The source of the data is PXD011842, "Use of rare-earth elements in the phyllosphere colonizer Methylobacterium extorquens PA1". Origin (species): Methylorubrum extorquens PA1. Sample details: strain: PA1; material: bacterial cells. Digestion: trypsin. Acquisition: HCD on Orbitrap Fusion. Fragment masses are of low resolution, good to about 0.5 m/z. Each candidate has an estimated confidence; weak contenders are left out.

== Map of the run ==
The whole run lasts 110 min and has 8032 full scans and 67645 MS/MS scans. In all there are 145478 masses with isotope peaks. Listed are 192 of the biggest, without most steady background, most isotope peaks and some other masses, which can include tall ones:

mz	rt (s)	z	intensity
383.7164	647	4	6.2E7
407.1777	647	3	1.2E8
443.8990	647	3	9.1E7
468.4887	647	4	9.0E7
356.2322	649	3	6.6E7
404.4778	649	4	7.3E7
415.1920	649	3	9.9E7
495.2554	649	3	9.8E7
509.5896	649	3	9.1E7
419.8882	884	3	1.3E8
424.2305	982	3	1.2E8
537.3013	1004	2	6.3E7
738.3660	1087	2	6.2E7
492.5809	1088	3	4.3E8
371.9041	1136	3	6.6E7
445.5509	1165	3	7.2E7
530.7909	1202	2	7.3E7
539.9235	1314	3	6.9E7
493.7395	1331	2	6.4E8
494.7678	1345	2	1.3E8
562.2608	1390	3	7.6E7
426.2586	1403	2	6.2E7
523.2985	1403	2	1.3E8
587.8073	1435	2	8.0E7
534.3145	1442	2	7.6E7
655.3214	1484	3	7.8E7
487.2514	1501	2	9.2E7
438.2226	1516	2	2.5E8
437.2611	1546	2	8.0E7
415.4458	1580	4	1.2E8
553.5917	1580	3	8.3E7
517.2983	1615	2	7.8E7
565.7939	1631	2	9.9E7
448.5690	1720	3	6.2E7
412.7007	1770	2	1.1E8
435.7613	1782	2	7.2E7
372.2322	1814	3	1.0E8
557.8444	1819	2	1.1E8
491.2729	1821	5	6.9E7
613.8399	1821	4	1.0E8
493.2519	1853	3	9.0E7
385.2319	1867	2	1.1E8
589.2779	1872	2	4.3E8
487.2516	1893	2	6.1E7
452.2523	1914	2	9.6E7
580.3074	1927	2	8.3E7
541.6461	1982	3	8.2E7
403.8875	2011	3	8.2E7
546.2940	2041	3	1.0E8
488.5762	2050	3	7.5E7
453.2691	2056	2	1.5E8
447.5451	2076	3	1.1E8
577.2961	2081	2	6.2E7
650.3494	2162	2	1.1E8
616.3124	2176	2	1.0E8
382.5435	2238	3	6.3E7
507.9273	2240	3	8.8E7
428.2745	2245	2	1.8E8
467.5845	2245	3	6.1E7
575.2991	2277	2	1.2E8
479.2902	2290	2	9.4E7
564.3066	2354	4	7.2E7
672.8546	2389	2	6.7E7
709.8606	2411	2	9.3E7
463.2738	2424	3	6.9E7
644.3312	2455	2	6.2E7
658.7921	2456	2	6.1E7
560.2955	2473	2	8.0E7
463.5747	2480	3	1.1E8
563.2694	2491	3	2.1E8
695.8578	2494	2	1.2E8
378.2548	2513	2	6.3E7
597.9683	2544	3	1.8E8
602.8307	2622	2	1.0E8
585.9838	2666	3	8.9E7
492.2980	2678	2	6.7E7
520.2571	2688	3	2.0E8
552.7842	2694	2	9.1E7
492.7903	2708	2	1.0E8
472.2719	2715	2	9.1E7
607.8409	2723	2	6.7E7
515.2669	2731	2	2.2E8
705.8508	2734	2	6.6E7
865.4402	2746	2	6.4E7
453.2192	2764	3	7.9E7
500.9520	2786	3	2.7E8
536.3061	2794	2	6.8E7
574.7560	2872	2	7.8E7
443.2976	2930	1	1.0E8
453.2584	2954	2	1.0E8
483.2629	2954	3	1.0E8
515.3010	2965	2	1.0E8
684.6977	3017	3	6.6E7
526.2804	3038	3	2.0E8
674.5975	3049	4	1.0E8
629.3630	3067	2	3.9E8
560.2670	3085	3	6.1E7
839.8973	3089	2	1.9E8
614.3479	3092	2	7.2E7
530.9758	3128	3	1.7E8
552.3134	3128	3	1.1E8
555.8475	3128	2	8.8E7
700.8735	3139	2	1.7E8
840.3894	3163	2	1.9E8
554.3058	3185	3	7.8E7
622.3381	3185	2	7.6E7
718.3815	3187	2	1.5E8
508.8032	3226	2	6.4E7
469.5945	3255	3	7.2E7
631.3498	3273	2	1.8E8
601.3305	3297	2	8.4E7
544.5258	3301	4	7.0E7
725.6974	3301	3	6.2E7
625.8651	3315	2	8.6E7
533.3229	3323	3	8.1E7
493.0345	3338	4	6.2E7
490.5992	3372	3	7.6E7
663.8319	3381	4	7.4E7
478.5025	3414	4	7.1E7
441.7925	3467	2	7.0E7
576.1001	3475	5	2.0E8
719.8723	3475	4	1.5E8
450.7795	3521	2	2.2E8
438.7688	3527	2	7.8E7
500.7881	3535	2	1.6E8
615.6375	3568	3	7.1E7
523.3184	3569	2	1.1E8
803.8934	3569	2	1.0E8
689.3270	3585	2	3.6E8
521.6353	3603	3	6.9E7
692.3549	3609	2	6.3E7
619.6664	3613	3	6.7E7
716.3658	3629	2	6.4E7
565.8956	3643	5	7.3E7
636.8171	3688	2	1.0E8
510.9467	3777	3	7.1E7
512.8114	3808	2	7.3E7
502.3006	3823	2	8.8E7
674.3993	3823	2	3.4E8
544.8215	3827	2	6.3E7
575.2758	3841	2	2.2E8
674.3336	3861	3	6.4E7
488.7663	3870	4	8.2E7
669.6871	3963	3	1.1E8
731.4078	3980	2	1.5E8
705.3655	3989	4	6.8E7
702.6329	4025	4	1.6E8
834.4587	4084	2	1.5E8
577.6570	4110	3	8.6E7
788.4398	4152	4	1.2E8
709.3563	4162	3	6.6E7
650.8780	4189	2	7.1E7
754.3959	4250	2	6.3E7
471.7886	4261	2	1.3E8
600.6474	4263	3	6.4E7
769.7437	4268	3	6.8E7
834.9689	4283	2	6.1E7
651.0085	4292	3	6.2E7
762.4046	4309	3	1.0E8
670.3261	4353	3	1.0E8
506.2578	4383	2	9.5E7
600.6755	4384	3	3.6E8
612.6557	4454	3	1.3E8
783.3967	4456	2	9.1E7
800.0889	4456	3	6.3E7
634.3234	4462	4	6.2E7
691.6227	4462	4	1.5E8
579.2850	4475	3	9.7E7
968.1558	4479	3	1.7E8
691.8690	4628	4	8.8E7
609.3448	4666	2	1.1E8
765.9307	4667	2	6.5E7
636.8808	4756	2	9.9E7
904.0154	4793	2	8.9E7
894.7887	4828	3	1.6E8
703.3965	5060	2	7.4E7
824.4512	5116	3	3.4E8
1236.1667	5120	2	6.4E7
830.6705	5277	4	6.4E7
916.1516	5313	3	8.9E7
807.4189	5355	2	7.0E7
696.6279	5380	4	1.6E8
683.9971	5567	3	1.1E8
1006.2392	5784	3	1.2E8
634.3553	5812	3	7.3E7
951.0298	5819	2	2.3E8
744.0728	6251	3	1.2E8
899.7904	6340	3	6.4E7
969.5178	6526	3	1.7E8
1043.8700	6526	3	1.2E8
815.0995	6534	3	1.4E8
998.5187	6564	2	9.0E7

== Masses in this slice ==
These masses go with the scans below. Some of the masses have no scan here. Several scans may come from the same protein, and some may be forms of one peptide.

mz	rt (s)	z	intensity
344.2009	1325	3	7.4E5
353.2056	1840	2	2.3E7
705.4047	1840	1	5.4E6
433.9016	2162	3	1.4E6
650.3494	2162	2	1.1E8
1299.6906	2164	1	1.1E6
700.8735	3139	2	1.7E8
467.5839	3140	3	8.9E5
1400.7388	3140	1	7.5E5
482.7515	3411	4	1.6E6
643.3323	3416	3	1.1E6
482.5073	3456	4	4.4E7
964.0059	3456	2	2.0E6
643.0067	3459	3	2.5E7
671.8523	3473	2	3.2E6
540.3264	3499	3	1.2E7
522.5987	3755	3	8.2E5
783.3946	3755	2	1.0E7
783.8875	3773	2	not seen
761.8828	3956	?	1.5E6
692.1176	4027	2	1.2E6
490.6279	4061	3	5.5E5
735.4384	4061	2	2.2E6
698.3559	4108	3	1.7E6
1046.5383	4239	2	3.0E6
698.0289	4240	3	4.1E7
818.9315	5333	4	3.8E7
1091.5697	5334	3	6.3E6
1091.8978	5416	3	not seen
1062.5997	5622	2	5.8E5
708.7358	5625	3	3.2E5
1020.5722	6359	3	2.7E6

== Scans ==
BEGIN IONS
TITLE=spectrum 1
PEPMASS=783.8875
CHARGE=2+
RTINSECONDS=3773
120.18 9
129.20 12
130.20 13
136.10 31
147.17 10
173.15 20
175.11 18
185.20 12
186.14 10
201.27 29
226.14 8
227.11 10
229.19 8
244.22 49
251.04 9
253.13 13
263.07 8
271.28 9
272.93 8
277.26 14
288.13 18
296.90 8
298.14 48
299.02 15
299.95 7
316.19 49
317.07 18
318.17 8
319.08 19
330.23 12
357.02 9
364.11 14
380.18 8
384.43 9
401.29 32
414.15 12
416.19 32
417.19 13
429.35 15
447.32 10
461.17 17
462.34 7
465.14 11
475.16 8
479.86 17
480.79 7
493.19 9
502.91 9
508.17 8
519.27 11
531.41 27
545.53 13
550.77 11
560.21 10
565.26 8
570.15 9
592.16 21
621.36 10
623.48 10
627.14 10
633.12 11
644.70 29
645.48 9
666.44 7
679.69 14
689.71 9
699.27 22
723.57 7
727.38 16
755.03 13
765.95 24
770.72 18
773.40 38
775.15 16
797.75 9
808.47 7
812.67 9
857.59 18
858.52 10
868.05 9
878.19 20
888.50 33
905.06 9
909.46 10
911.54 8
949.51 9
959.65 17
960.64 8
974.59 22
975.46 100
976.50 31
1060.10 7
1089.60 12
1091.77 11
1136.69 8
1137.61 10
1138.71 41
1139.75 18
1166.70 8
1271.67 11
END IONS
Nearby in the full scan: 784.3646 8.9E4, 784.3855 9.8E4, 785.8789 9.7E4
Ranked matches:
1) VTDLYSN[Deamidated]EIDQLR (confidence 0.99)
Annotated peaks:
* 136.10 = imm Y
* 173.15 = a2
* 175.11 = y1
* 201.27 = b2
* 288.13 = y2 or a3
* 298.14 = b3-H2O
* 316.19 = b3
* 401.29 = a4
* 416.19 = y3
* 429.35 = b4
* 531.41 = y4
* 592.16 = b5
* 773.40 = y6
* 775.15 = p-H2O^2
* 888.50 = y7
* 975.46 = y8
* 976.50 = y8 M+1
* 1138.71 = y9
* 1139.75 = y9 M+1

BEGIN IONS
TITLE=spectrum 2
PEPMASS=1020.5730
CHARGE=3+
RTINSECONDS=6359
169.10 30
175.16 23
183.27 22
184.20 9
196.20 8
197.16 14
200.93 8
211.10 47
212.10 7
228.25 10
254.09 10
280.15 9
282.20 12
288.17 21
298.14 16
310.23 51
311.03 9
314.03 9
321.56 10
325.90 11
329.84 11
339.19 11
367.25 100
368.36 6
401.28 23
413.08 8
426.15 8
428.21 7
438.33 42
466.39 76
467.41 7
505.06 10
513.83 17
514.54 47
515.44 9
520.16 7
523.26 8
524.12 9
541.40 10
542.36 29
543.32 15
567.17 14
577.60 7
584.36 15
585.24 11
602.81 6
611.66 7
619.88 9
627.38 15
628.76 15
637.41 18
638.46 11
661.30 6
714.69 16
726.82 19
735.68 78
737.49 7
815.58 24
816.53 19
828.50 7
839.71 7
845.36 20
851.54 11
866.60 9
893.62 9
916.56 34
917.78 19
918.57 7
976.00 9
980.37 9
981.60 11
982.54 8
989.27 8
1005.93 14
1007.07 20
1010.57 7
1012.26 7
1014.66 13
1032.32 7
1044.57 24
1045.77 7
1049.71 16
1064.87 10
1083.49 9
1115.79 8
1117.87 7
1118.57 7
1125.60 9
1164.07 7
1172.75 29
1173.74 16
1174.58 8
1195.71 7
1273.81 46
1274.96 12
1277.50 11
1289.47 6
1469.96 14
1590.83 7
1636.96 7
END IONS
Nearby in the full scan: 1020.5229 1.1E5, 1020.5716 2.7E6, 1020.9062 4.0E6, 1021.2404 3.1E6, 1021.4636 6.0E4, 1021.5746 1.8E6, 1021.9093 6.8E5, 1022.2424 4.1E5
Ranked matches:
1) GVPLVPSDK[Carbamyl]LPIDTDPVTGAQTTSILLLR (confidence 0.90)
Annotated peaks:
* 175.16 = y1
* 254.09 = b3
* 288.17 = y2
* 325.90 = b7^2
* 367.25 = b4
* 368.36 = b4 M+1
* 401.28 = y3
* 438.33 = a5
* 466.39 = b5
* 467.41 = b5 M+1
* 514.54 = y4
* 515.44 = y4 M+1
* 627.38 = y5
* 637.41 = y12^2
* 735.68 = y14^2
* 737.49 = a8
* 815.58 = y7
* 916.56 = y8
* 1014.66 = p-H2O^3
* 1044.57 = y9
* 1045.77 = y9 M+1
* 1049.71 = b10
* 1115.79 = y10
* 1172.75 = y11
* 1273.81 = y12
* 1274.96 = y12 M+1
* 1469.96 = y14
* 1590.83 = b15

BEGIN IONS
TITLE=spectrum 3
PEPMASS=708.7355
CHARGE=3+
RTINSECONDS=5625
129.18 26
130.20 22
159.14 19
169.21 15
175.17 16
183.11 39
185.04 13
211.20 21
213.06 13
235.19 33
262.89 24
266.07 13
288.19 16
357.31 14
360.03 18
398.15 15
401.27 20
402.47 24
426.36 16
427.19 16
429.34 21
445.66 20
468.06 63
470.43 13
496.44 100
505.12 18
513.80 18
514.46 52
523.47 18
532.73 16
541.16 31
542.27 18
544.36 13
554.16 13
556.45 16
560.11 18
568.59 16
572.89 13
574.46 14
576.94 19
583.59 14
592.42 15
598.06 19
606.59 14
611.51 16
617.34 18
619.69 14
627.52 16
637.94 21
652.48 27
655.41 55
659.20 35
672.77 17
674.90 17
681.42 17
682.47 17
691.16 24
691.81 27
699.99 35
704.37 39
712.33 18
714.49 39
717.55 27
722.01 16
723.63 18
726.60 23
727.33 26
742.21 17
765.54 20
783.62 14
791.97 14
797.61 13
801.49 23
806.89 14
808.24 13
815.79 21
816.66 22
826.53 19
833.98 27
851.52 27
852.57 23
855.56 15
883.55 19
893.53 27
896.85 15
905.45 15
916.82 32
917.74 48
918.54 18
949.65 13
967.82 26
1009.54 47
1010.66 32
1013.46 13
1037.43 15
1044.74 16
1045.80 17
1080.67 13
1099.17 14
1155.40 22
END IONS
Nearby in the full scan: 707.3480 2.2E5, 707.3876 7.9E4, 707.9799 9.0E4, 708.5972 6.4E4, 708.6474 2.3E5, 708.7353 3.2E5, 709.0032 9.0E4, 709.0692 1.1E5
Against scan 2, the neutral mass is about 935.51 Da lighter. Recurring here: scan 2's y1, y2, y3, y4, y5, y8 and y9.
Ranked matches:
1) LPIDTDPVTGAQTTSILLLR (confidence 0.99)
Annotated peaks:
* 175.17 = y1
* 183.11 = a2
* 211.20 = b2
* 288.19 = y2
* 401.27 = y3
* 496.44 = y4-H2O or b10-H2O^2
* 514.46 = y4
* 541.16 = b11^2
* 627.52 = y5
* 655.41 = b6 or b13^2
* 714.49 = y6
* 851.52 = b8
* 916.82 = y8
* 1009.54 = b10
* 1010.66 = b10 M+1
* 1044.74 = y9
* 1080.67 = b11

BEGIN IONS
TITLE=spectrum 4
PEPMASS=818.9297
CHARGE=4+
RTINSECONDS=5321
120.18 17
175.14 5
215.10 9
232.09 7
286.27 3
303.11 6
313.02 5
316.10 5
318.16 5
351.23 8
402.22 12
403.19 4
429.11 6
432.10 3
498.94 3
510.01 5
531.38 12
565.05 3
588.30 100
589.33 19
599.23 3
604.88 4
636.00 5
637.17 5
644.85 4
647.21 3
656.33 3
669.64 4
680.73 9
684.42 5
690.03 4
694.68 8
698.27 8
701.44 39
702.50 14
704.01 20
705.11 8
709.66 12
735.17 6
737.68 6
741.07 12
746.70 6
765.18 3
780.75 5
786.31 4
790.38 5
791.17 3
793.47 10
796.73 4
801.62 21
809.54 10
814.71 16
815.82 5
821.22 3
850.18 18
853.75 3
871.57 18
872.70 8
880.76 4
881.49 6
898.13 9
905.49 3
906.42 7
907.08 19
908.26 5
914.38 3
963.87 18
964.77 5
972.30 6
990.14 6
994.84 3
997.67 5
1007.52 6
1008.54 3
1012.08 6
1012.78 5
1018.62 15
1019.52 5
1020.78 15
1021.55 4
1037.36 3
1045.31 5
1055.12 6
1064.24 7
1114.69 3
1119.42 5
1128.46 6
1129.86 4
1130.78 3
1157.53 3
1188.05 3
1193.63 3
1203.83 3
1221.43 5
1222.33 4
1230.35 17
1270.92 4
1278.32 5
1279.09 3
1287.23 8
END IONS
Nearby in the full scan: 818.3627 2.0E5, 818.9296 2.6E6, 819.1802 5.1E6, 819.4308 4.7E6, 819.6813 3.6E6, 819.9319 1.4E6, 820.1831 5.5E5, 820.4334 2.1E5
Ranked matches:
1) LTVDAVKEREEWELLNNSQFGLLGEVAGR (confidence 0.99)
Annotated peaks:
* 120.18 = imm F
* 175.14 = y1
* 232.09 = y2
* 303.11 = y3
* 351.23 = y7^2
* 402.22 = y4
* 403.19 = y4 M+1
* 531.38 = y5
* 588.30 = y6
* 589.33 = y6 M+1
* 701.44 = y7
* 702.50 = y7 M+1
* 793.47 = b13^2
* 801.62 = b20^3
* 850.18 = b14^2
* 871.57 = y9
* 872.70 = y9 M+1
* 963.87 = b16^2
* 1018.62 = y10
* 1019.52 = y10 M+1
* 1020.78 = b17^2
* 1064.24 = b18^2
* 1230.35 = b21^2

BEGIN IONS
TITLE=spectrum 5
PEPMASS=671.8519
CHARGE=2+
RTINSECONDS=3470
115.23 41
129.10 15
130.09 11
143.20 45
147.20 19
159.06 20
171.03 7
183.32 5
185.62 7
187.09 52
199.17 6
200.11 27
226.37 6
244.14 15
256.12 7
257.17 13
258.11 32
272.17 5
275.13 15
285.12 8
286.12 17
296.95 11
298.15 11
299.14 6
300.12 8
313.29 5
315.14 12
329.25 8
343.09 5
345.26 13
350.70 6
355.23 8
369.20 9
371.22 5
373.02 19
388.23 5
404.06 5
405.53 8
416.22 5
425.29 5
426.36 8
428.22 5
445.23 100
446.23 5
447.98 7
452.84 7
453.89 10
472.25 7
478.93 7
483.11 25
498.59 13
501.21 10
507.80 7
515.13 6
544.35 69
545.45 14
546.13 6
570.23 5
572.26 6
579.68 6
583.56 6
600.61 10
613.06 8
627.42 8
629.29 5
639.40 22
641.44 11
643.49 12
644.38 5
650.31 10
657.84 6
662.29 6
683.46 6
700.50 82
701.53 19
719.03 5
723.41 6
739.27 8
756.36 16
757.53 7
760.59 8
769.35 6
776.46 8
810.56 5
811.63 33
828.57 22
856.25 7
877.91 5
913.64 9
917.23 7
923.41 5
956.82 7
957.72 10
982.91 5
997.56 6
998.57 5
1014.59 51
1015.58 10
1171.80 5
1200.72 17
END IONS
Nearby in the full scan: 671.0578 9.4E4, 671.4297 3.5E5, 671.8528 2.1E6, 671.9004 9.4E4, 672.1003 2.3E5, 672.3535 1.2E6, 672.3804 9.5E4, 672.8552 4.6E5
Ranked matches:
1) [Carbamyl]-VGEGEQGVVGLQK (confidence 0.80)
2) something unlisted (confidence 0.20)
Annotated peaks:
* 115.23 = a1
* 129.10 = y1-H2O
* 143.20 = b1
* 147.20 = y1
* 200.11 = b2
* 257.17 = y2-H2O
* 258.11 = y2-NH3
* 275.13 = y2
* 329.25 = b3
* 371.22 = y3-NH3
* 388.23 = y3
* 428.22 = y4-NH3
* 445.23 = y4
* 446.23 = y4 M+1
* 515.13 = b5
* 544.35 = y5
* 545.45 = y5 M+1
* 643.49 = y6
* 644.38 = y6 M+1
* 700.50 = y7
* 701.53 = y7 M+1
* 828.57 = y8
* 957.72 = y9
* 997.56 = y10-NH3
* 1014.59 = y10
* 1015.58 = y10 M+1
* 1200.72 = y12

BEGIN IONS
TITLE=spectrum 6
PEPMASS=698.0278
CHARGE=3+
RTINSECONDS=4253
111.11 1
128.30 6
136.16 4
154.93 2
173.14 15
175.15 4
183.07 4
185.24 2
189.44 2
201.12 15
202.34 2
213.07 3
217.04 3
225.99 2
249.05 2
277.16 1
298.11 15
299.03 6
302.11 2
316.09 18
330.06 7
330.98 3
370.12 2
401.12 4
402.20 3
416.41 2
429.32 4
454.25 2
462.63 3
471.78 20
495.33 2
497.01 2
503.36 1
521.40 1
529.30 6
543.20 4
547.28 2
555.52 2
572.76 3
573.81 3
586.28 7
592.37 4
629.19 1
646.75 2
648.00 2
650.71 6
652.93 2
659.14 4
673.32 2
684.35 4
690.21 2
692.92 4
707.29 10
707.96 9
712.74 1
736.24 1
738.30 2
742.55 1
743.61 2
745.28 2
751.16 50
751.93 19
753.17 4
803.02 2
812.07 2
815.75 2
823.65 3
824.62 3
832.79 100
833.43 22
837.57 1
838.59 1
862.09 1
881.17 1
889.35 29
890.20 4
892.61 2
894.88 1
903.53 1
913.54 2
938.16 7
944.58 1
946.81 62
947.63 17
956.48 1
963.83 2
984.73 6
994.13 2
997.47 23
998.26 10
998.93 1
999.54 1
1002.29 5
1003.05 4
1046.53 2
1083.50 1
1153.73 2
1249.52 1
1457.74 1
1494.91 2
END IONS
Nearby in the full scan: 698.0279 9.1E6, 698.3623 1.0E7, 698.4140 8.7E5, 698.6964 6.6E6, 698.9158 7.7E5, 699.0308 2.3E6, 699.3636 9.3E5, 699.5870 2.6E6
Compared with scan 1, this peptide measures about 525.30 Da heavier. The peaks in common include that scan's b2, b3, b4, b5, y1 and y3.
Ranked matches:
1) VTDLYSNEIDQLREQIR (confidence 0.99)
Annotated peaks:
* 136.16 = imm Y
* 173.14 = a2
* 175.15 = y1
* 183.07 = b2-H2O
* 201.12 = b2
* 298.11 = b3-H2O
* 316.09 = b3
* 416.41 = y3
* 429.32 = b4
* 471.78 = y7^2
* 529.30 = y8^2
* 592.37 = b5
* 684.35 = y5-NH3
* 707.29 = y11^2
* 751.16 = y12^2
* 832.79 = y13^2
* 889.35 = y14^2
* 946.81 = y15^2
* 997.47 = y16^2

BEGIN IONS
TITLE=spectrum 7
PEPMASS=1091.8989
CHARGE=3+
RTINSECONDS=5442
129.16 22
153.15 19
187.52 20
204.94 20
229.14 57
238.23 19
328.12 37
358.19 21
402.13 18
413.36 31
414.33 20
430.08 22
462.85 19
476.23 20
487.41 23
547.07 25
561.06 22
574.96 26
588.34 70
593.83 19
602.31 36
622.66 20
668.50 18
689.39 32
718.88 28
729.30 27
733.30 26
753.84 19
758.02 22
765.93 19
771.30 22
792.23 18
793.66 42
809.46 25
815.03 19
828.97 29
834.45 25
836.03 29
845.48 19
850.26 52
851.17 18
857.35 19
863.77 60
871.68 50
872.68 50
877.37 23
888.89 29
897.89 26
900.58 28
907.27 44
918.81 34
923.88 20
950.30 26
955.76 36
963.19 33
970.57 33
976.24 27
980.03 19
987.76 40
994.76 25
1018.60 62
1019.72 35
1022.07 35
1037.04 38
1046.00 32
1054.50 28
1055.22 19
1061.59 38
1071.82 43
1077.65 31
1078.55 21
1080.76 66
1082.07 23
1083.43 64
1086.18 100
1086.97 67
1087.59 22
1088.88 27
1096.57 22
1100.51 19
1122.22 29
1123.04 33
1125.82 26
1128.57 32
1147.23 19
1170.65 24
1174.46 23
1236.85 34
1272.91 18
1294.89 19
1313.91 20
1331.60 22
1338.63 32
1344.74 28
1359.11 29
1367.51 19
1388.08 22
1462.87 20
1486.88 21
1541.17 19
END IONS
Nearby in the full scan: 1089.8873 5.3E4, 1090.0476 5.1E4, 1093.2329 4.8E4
Ranked matches:
1) LTVDAVKEREEWELLNN[Deamidated]SQFGLLGEVAGR (confidence 0.20)
2) LTVDAVKEREEWELLNNSQ[Deamidated]FGLLGEVAGR (confidence 0.20)
3) LTVDAVKEREEWELLN[Deamidated]NSQFGLLGEVAGR (confidence 0.10)
4) something unlisted (confidence 0.50)
Positional isomers that this scan does not fully resolve.
Annotated peaks, assuming the first:
* 402.13 = y4
* 588.34 = y6
* 793.66 = b13^2
* 850.26 = b14^2
* 871.68 = y9
* 987.76 = y26^3
* 1018.60 = y10
* 1019.72 = y10 M+1
* 1054.50 = y28^3
* 1086.18 = p-H2O^3
* 1128.57 = b19^2
* 1331.60 = y13-NH3
* 1338.63 = y23^2
* 1388.08 = y24^2
* 1462.87 = y14

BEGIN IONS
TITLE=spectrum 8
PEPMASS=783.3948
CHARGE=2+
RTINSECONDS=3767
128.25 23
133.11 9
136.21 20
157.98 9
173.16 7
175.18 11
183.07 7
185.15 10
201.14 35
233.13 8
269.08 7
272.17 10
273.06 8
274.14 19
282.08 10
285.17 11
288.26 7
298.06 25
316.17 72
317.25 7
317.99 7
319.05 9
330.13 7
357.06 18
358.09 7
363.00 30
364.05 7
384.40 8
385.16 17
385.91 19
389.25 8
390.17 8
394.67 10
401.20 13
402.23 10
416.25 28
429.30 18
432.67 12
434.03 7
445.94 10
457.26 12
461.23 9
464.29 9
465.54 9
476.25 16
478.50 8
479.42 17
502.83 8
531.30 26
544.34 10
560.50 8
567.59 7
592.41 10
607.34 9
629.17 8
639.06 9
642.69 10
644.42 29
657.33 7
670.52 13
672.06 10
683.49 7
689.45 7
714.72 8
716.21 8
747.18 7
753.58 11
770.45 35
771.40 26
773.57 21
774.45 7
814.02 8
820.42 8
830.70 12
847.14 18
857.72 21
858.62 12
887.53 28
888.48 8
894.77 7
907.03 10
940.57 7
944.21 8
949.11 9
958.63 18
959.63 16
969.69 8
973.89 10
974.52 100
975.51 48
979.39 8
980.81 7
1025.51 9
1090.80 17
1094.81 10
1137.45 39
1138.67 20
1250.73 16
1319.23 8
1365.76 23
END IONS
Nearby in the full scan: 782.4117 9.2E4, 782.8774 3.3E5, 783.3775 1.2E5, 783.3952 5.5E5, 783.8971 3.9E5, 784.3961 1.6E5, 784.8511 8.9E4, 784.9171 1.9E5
Compared with scan 1, the neutral mass is about 0.99 Da lighter. Recurring here: scan 1's b2, b3, b4, b5, y1, y3, y4 and y6.
Ranked matches:
1) VTDLYSNEIDQLR (confidence 0.99)
Annotated peaks:
* 136.21 = imm Y
* 173.16 = a2
* 175.18 = y1
* 183.07 = b2-H2O
* 201.14 = b2
* 316.17 = b3
* 401.20 = a4
* 416.25 = y3
* 429.30 = b4
* 531.30 = y4
* 592.41 = b5
* 644.42 = y5
* 683.49 = y11^2
* 773.57 = y6
* 887.53 = y7
* 888.48 = y7 M+1
* 974.52 = y8
* 975.51 = y8 M+1
* 1137.45 = y9
* 1250.73 = y10
* 1365.76 = y11

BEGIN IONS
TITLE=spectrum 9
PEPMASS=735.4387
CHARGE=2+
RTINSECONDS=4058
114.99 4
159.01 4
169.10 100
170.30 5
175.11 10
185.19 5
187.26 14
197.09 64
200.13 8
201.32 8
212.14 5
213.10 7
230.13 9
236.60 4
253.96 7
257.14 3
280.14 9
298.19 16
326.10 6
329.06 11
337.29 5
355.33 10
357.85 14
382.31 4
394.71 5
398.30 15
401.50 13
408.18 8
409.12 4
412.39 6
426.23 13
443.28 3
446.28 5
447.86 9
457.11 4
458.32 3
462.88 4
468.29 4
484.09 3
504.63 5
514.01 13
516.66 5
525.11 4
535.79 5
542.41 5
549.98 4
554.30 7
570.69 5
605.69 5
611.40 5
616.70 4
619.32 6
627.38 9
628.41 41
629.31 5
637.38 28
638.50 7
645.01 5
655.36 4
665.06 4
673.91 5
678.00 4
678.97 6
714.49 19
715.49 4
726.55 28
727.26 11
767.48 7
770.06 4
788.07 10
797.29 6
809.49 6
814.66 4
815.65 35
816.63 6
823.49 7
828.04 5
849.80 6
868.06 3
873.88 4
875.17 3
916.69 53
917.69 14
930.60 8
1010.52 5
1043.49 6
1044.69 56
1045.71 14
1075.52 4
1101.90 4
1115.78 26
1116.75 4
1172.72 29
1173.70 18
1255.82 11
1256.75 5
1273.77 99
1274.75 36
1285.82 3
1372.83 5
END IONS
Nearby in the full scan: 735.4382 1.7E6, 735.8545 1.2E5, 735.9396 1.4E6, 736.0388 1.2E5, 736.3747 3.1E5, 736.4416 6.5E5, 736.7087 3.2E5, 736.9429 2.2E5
Against scan 3, the neutral mass is about 654.32 Da lighter. The peaks in common include scan 3's y1, y3, y5, y6, y8 and y9. Shifted by that mass: that scan's b8 to 197.09 (b2 here), b10 to 355.33 (b4 here), b11 to 426.23 (b5 here).
Ranked matches:
1) PVTGAQTTSILLLR (confidence 0.99)
Annotated peaks:
* 169.10 = a2
* 175.11 = y1
* 197.09 = b2
* 280.14 = b3-H2O
* 298.19 = b3
* 337.29 = b4-H2O
* 355.33 = b4
* 398.30 = a5
* 401.50 = y3
* 426.23 = b5
* 514.01 = y9-H2O^2
* 554.30 = b6
* 627.38 = y5
* 628.41 = y12-H2O^2
* 637.38 = b7-H2O or y12^2
* 655.36 = b7
* 714.49 = y6
* 715.49 = y6 M+1
* 726.55 = p-H2O^2
* 727.26 = p-NH3^2
* 815.65 = y7
* 816.63 = y7 M+1
* 916.69 = y8
* 917.69 = y8 M+1
* 1044.69 = y9
* 1045.71 = y9 M+1
* 1115.78 = y10
* 1116.75 = y10 M+1
* 1172.72 = y11
* 1173.70 = y11 M+1
* 1255.82 = y12-H2O
* 1273.77 = y12
* 1274.75 = y12 M+1
* 1372.83 = y13

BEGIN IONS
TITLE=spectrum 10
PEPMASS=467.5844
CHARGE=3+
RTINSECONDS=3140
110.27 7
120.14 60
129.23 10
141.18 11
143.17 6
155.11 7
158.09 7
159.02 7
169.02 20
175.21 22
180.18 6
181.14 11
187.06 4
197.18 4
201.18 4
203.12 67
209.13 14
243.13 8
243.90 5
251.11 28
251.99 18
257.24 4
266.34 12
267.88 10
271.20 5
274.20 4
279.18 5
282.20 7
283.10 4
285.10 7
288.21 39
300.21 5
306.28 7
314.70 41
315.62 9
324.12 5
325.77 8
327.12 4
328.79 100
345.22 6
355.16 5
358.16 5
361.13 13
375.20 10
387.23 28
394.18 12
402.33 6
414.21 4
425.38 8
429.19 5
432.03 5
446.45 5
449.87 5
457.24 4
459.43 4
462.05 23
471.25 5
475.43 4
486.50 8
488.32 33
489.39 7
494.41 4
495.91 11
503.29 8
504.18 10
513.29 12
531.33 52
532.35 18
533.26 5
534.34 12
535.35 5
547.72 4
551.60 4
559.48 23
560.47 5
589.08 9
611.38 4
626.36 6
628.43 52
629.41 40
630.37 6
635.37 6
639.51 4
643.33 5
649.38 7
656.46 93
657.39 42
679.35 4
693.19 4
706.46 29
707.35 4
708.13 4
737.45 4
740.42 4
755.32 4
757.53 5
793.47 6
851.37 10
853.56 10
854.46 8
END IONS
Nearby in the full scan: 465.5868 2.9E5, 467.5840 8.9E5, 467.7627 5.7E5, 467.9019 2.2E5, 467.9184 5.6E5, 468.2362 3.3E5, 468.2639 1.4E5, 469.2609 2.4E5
Ranked matches:
1) SGVTGEIEPGLSVR (confidence 0.99)
Annotated peaks:
* 175.21 = y1
* 181.14 = y3^2
* 266.34 = y5^2 or b6^2
* 274.20 = y2
* 314.70 = y6^2
* 345.22 = b4
* 361.13 = y3
* 387.23 = b8^2
* 402.33 = b5
* 513.29 = b6-H2O or y5-H2O
* 531.33 = y5 or b6
* 628.43 = y6
* 757.53 = y7
* 853.56 = y8-NH3

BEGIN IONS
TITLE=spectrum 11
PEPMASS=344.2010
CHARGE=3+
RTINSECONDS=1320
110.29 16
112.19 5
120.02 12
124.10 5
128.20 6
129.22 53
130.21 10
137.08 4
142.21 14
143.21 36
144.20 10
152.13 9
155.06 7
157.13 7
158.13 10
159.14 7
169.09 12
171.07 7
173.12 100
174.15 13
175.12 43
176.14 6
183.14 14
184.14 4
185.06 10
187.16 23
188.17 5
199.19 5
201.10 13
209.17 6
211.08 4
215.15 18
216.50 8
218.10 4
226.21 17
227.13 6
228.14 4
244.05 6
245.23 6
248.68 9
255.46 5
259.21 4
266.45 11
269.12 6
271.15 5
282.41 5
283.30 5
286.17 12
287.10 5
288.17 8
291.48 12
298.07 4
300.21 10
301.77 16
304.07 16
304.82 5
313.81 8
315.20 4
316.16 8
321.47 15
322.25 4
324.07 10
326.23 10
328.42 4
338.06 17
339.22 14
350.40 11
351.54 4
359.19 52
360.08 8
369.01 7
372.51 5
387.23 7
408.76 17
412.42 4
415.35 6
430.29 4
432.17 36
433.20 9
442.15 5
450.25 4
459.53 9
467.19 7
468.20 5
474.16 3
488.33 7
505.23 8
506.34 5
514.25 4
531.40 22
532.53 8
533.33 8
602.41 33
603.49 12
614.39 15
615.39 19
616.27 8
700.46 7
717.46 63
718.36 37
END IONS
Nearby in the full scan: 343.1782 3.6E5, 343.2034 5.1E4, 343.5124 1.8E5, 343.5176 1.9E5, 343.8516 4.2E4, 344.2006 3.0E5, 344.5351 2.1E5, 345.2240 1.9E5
Ranked matches:
1) LTVDAVKER (confidence 0.99)
Annotated peaks:
* 175.12 = y1
* 187.16 = a2
* 215.15 = b2 or b4^2
* 266.45 = y4^2
* 286.17 = a3 or y2-H2O
* 300.21 = b6^2
* 301.77 = y5^2
* 304.07 = y2
* 359.19 = y6^2
* 408.76 = y7^2
* 432.17 = y3
* 433.20 = y3 M+1
* 459.53 = y8^2
* 531.40 = y4
* 532.53 = y4 M+1
* 602.41 = y5
* 603.49 = y5 M+1
* 717.46 = y6
* 718.36 = y6 M+1

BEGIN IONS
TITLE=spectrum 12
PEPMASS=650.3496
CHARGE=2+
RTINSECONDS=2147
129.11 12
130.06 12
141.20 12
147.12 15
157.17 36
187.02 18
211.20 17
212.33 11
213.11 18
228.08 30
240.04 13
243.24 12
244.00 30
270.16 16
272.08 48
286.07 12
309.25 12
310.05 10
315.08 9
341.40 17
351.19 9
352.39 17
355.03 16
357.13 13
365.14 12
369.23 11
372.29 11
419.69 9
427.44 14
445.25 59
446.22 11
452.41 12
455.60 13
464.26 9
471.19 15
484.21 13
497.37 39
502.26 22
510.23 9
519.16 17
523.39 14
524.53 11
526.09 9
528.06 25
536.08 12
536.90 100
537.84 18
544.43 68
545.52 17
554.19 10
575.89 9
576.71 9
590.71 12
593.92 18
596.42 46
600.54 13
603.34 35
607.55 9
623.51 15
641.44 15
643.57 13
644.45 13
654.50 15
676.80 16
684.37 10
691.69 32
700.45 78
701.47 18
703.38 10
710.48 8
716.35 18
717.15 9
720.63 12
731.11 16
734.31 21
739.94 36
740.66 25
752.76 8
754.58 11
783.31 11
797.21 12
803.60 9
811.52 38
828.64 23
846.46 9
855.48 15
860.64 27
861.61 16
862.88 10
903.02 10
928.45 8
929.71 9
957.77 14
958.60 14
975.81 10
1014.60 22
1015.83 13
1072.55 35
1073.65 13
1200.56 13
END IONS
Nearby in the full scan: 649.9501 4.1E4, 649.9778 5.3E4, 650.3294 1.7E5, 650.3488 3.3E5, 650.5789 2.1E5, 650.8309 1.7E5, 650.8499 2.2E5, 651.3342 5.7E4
Ranked matches:
1) VGEGEQGVVGLQK (confidence 0.99)
Annotated peaks:
* 129.11 = a2 or y1-H2O
* 147.12 = y1
* 157.17 = b2
* 286.07 = b3
* 445.25 = y4
* 446.22 = y4 M+1
* 544.43 = y5
* 545.52 = y5 M+1
* 641.44 = p-H2O^2
* 643.57 = y6
* 700.45 = y7
* 701.47 = y7 M+1
* 811.52 = y8-NH3
* 828.64 = y8
* 855.48 = b9
* 1014.60 = y10
* 1200.56 = y12

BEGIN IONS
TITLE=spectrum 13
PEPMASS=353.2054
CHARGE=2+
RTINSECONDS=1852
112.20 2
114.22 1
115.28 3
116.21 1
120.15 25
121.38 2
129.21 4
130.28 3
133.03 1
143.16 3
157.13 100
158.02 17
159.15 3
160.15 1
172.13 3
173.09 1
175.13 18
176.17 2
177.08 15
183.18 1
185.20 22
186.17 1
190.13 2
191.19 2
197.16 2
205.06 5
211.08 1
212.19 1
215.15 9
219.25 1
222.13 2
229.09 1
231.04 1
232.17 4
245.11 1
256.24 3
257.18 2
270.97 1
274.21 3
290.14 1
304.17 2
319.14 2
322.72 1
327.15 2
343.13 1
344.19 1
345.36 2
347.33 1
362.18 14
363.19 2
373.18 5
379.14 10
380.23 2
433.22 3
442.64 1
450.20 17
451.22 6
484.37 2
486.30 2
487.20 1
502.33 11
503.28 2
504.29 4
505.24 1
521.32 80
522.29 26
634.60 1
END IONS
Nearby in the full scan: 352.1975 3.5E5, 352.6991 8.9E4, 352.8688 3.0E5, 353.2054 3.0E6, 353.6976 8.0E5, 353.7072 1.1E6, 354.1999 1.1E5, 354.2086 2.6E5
Ranked matches:
1) AIAAFGR (confidence 0.98)
Annotated peaks:
* 120.15 = imm F
* 157.13 = a2
* 175.13 = y1
* 185.20 = b2
* 215.15 = y2-NH3
* 232.17 = y2
* 256.24 = b3
* 362.18 = y3-NH3
* 363.19 = y3-NH3 M+1
* 379.14 = y3
* 380.23 = y3 M+1
* 433.22 = y4-NH3
* 450.20 = y4
* 451.22 = y4 M+1
* 504.29 = y5-NH3
* 505.24 = y5-NH3 M+1
* 521.32 = y5
* 522.29 = y5 M+1

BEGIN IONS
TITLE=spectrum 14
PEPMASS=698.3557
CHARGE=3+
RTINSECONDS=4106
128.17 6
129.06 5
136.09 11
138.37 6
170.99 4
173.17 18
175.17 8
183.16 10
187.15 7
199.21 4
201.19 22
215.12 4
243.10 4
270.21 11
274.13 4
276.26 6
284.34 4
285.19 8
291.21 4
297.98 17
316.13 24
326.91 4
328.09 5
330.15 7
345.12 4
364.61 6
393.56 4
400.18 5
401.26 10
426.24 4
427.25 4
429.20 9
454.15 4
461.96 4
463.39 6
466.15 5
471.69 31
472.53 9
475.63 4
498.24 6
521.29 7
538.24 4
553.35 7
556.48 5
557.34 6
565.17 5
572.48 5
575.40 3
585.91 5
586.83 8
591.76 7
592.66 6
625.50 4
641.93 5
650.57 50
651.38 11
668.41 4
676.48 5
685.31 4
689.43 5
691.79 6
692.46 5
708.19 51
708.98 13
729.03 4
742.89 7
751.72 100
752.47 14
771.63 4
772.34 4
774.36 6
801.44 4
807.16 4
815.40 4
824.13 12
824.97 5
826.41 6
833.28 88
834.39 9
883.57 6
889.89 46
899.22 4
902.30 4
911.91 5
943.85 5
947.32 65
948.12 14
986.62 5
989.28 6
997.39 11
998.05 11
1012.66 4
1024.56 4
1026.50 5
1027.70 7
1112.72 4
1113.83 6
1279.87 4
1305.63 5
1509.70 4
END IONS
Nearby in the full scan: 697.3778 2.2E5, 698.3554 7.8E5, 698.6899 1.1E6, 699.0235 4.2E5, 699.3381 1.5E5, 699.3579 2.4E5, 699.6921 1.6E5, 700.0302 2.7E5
Relative to scan 6, the neutral mass is about 0.98 Da heavier. The peaks in common include scan 6's b2, b3, b4, y1, y7^2, y13^2 and y16^2.
Ranked matches:
1) VTDLYSN[Deamidated]EIDQLREQIR (confidence 0.80)
2) VTDLYSNEIDQLREQ[Deamidated]IR (confidence 0.15)
Positional isomers that this scan does not fully resolve.
Annotated peaks, assuming the first:
* 136.09 = imm Y
* 173.17 = a2
* 175.17 = y1
* 183.16 = b2-H2O
* 201.19 = b2
* 270.21 = y2-H2O
* 297.98 = b3-H2O
* 316.13 = b3
* 401.26 = a4
* 429.20 = b4
* 471.69 = y7^2
* 585.91 = y9^2
* 650.57 = y10^2
* 708.19 = y11^2
* 751.72 = y12^2
* 824.13 = y13-H2O^2
* 833.28 = y13^2
* 889.89 = y14^2
* 947.32 = y15^2
* 997.39 = y16^2

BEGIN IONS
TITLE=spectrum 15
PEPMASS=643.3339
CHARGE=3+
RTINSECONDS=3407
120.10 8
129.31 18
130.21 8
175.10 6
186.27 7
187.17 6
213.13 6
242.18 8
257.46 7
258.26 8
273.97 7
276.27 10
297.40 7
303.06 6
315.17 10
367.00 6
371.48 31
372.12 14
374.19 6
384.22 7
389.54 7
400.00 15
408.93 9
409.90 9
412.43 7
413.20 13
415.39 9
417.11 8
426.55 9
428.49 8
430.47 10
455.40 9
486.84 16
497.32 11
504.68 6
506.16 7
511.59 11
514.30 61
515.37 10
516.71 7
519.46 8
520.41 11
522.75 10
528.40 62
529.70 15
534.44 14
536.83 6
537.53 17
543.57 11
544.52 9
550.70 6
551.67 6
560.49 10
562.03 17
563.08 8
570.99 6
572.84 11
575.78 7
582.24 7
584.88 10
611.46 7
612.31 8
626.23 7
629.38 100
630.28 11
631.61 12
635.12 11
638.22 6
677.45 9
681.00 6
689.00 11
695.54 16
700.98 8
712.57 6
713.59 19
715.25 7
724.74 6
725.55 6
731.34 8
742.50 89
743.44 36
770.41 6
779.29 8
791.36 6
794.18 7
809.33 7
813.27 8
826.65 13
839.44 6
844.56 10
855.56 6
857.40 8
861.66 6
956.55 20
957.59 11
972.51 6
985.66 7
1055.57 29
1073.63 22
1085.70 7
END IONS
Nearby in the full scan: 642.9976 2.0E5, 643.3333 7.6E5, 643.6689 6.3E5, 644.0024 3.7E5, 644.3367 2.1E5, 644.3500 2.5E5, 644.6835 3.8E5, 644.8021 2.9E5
Ranked matches:
1) EYHLSTIQTILN[Deamidated]THTR (confidence 0.99)
Annotated peaks:
* 175.10 = y1
* 276.27 = y2
* 315.17 = y5^2
* 413.20 = y3
* 428.49 = y7^2
* 486.84 = b8^2
* 497.32 = y4-NH3
* 514.30 = y4
* 515.37 = y4 M+1
* 528.40 = b9-H2O^2
* 537.53 = b9^2
* 584.88 = b10-H2O^2
* 612.31 = b5-H2O or y5-NH3
* 629.38 = y5
* 731.34 = b6
* 742.50 = y6
* 743.44 = y6 M+1
* 844.56 = b7
* 855.56 = y7
* 956.55 = y8
* 957.59 = y8 M+1
* 972.51 = b8
* 1055.57 = b9-H2O
* 1073.63 = b9

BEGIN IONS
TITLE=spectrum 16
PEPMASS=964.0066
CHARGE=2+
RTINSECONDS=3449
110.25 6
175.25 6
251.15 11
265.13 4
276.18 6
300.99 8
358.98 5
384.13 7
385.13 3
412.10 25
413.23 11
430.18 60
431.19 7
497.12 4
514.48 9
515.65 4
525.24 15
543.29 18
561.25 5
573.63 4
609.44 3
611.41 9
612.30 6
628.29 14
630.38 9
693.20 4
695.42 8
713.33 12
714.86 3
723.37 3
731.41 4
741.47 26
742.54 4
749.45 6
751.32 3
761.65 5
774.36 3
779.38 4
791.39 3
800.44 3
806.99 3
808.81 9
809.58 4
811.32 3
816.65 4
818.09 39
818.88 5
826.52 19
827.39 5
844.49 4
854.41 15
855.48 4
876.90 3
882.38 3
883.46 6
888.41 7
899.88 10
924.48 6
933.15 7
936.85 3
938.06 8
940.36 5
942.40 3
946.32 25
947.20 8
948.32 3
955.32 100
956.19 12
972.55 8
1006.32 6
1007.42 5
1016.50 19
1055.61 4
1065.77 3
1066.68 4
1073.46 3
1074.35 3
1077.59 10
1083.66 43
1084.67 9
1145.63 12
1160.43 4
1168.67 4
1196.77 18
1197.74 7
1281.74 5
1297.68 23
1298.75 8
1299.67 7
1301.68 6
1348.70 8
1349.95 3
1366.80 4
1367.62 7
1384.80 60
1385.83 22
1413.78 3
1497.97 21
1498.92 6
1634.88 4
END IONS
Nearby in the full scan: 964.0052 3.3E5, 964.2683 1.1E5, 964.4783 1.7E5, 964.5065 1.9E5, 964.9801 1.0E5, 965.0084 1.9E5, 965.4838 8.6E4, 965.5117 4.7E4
Relative to scan 15, the neutral mass is about 0.98 Da lighter. The peaks in common include scan 15's b6, b7, b8, b9, y1, y2 and y4.
Ranked matches:
1) EYHLSTIQTILNTHTR (confidence 0.99)
Annotated peaks:
* 110.25 = imm H
* 175.25 = y1
* 265.13 = a2
* 276.18 = y2
* 412.10 = b3-H2O
* 430.18 = b3
* 431.19 = b3 M+1
* 514.48 = y4
* 515.65 = y4 M+1
* 525.24 = b4-H2O
* 543.29 = b4
* 611.41 = y5-NH3
* 628.29 = y5
* 630.38 = b5
* 713.33 = b6-H2O
* 723.37 = y6-H2O
* 731.41 = b6
* 741.47 = y6
* 742.54 = y6 M+1
* 818.09 = y14^2
* 826.52 = b7-H2O
* 827.39 = b7-H2O M+1
* 844.49 = b7
* 854.41 = y7
* 855.48 = y7 M+1
* 899.88 = y15^2
* 972.55 = b8
* 1055.61 = b9-H2O
* 1066.68 = y9-NH3
* 1073.46 = b9
* 1083.66 = y9
* 1084.67 = y9 M+1
* 1168.67 = b10-H2O
* 1196.77 = y10
* 1197.74 = y10 M+1
* 1281.74 = b11-H2O
* 1297.68 = y11
* 1298.75 = y11 M+1
* 1366.80 = y12-H2O
* 1384.80 = y12
* 1385.83 = y12 M+1
* 1413.78 = b12
* 1497.97 = y13
* 1498.92 = y13 M+1

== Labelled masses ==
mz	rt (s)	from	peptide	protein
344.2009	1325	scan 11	LTVDAVKER	eshA
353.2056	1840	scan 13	AIAAFGR	eshA
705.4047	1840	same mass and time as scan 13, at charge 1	AIAAFGR	eshA
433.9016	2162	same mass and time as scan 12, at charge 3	VGEGEQGVVGLQK	eshA
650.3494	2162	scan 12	VGEGEQGVVGLQK	eshA
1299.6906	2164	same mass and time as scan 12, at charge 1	VGEGEQGVVGLQK	eshA
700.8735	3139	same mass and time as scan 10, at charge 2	SGVTGEIEPGLSVR	eshA
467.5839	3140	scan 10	SGVTGEIEPGLSVR	eshA
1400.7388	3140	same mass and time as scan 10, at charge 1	SGVTGEIEPGLSVR	eshA
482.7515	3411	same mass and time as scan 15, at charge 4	EYHLSTIQTILN[Deamidated]THTR	eshA
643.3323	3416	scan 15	EYHLSTIQTILN[Deamidated]THTR	eshA
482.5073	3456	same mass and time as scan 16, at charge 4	EYHLSTIQTILNTHTR	eshA
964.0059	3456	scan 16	EYHLSTIQTILNTHTR	eshA
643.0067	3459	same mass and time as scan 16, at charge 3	EYHLSTIQTILNTHTR	eshA
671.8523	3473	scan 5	[Carbamyl]-VGEGEQGVVGLQK (uncertain)	eshA, if the peptide is right
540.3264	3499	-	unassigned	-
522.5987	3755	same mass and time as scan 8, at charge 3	VTDLYSNEIDQLR	eshA
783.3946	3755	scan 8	VTDLYSNEIDQLR	eshA
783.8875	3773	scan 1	VTDLYSN[Deamidated]EIDQLR	eshA
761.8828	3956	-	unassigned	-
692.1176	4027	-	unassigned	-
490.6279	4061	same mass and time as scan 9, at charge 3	PVTGAQTTSILLLR	eshA
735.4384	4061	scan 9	PVTGAQTTSILLLR	eshA
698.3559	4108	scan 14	VTDLYSN[Deamidated]EIDQLREQIR (site uncertain)	eshA
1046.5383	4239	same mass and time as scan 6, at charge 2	VTDLYSNEIDQLREQIR	eshA
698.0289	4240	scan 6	VTDLYSNEIDQLREQIR	eshA
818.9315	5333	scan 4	LTVDAVKEREEWELLNNSQFGLLGEVAGR	eshA
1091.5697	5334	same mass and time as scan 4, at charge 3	LTVDAVKEREEWELLNNSQFGLLGEVAGR	eshA
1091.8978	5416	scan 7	LTVDAVKEREEWELLNN[Deamidated]SQFGLLGEVAGR (only a guess)	eshA, if the peptide is right
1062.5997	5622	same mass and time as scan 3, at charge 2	LPIDTDPVTGAQTTSILLLR	eshA
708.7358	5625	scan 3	LPIDTDPVTGAQTTSILLLR	eshA
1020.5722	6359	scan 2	GVPLVPSDK[Carbamyl]LPIDTDPVTGAQTTSILLLR	eshA

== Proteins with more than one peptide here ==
- Scans 1, 2, 3, 4, 6, 8, 9, 10, 11, 12, 13, 14, 15 and 16: 11 peptides of Cyclic nucleotide-binding domain-containing protein (eshA, A0A1P8QJB3, Methylorubrum extorquens). These scans cover residues 239-300, 335-341 and 365-420 of its 463 residues. Scans 5 and 7 may belong here too.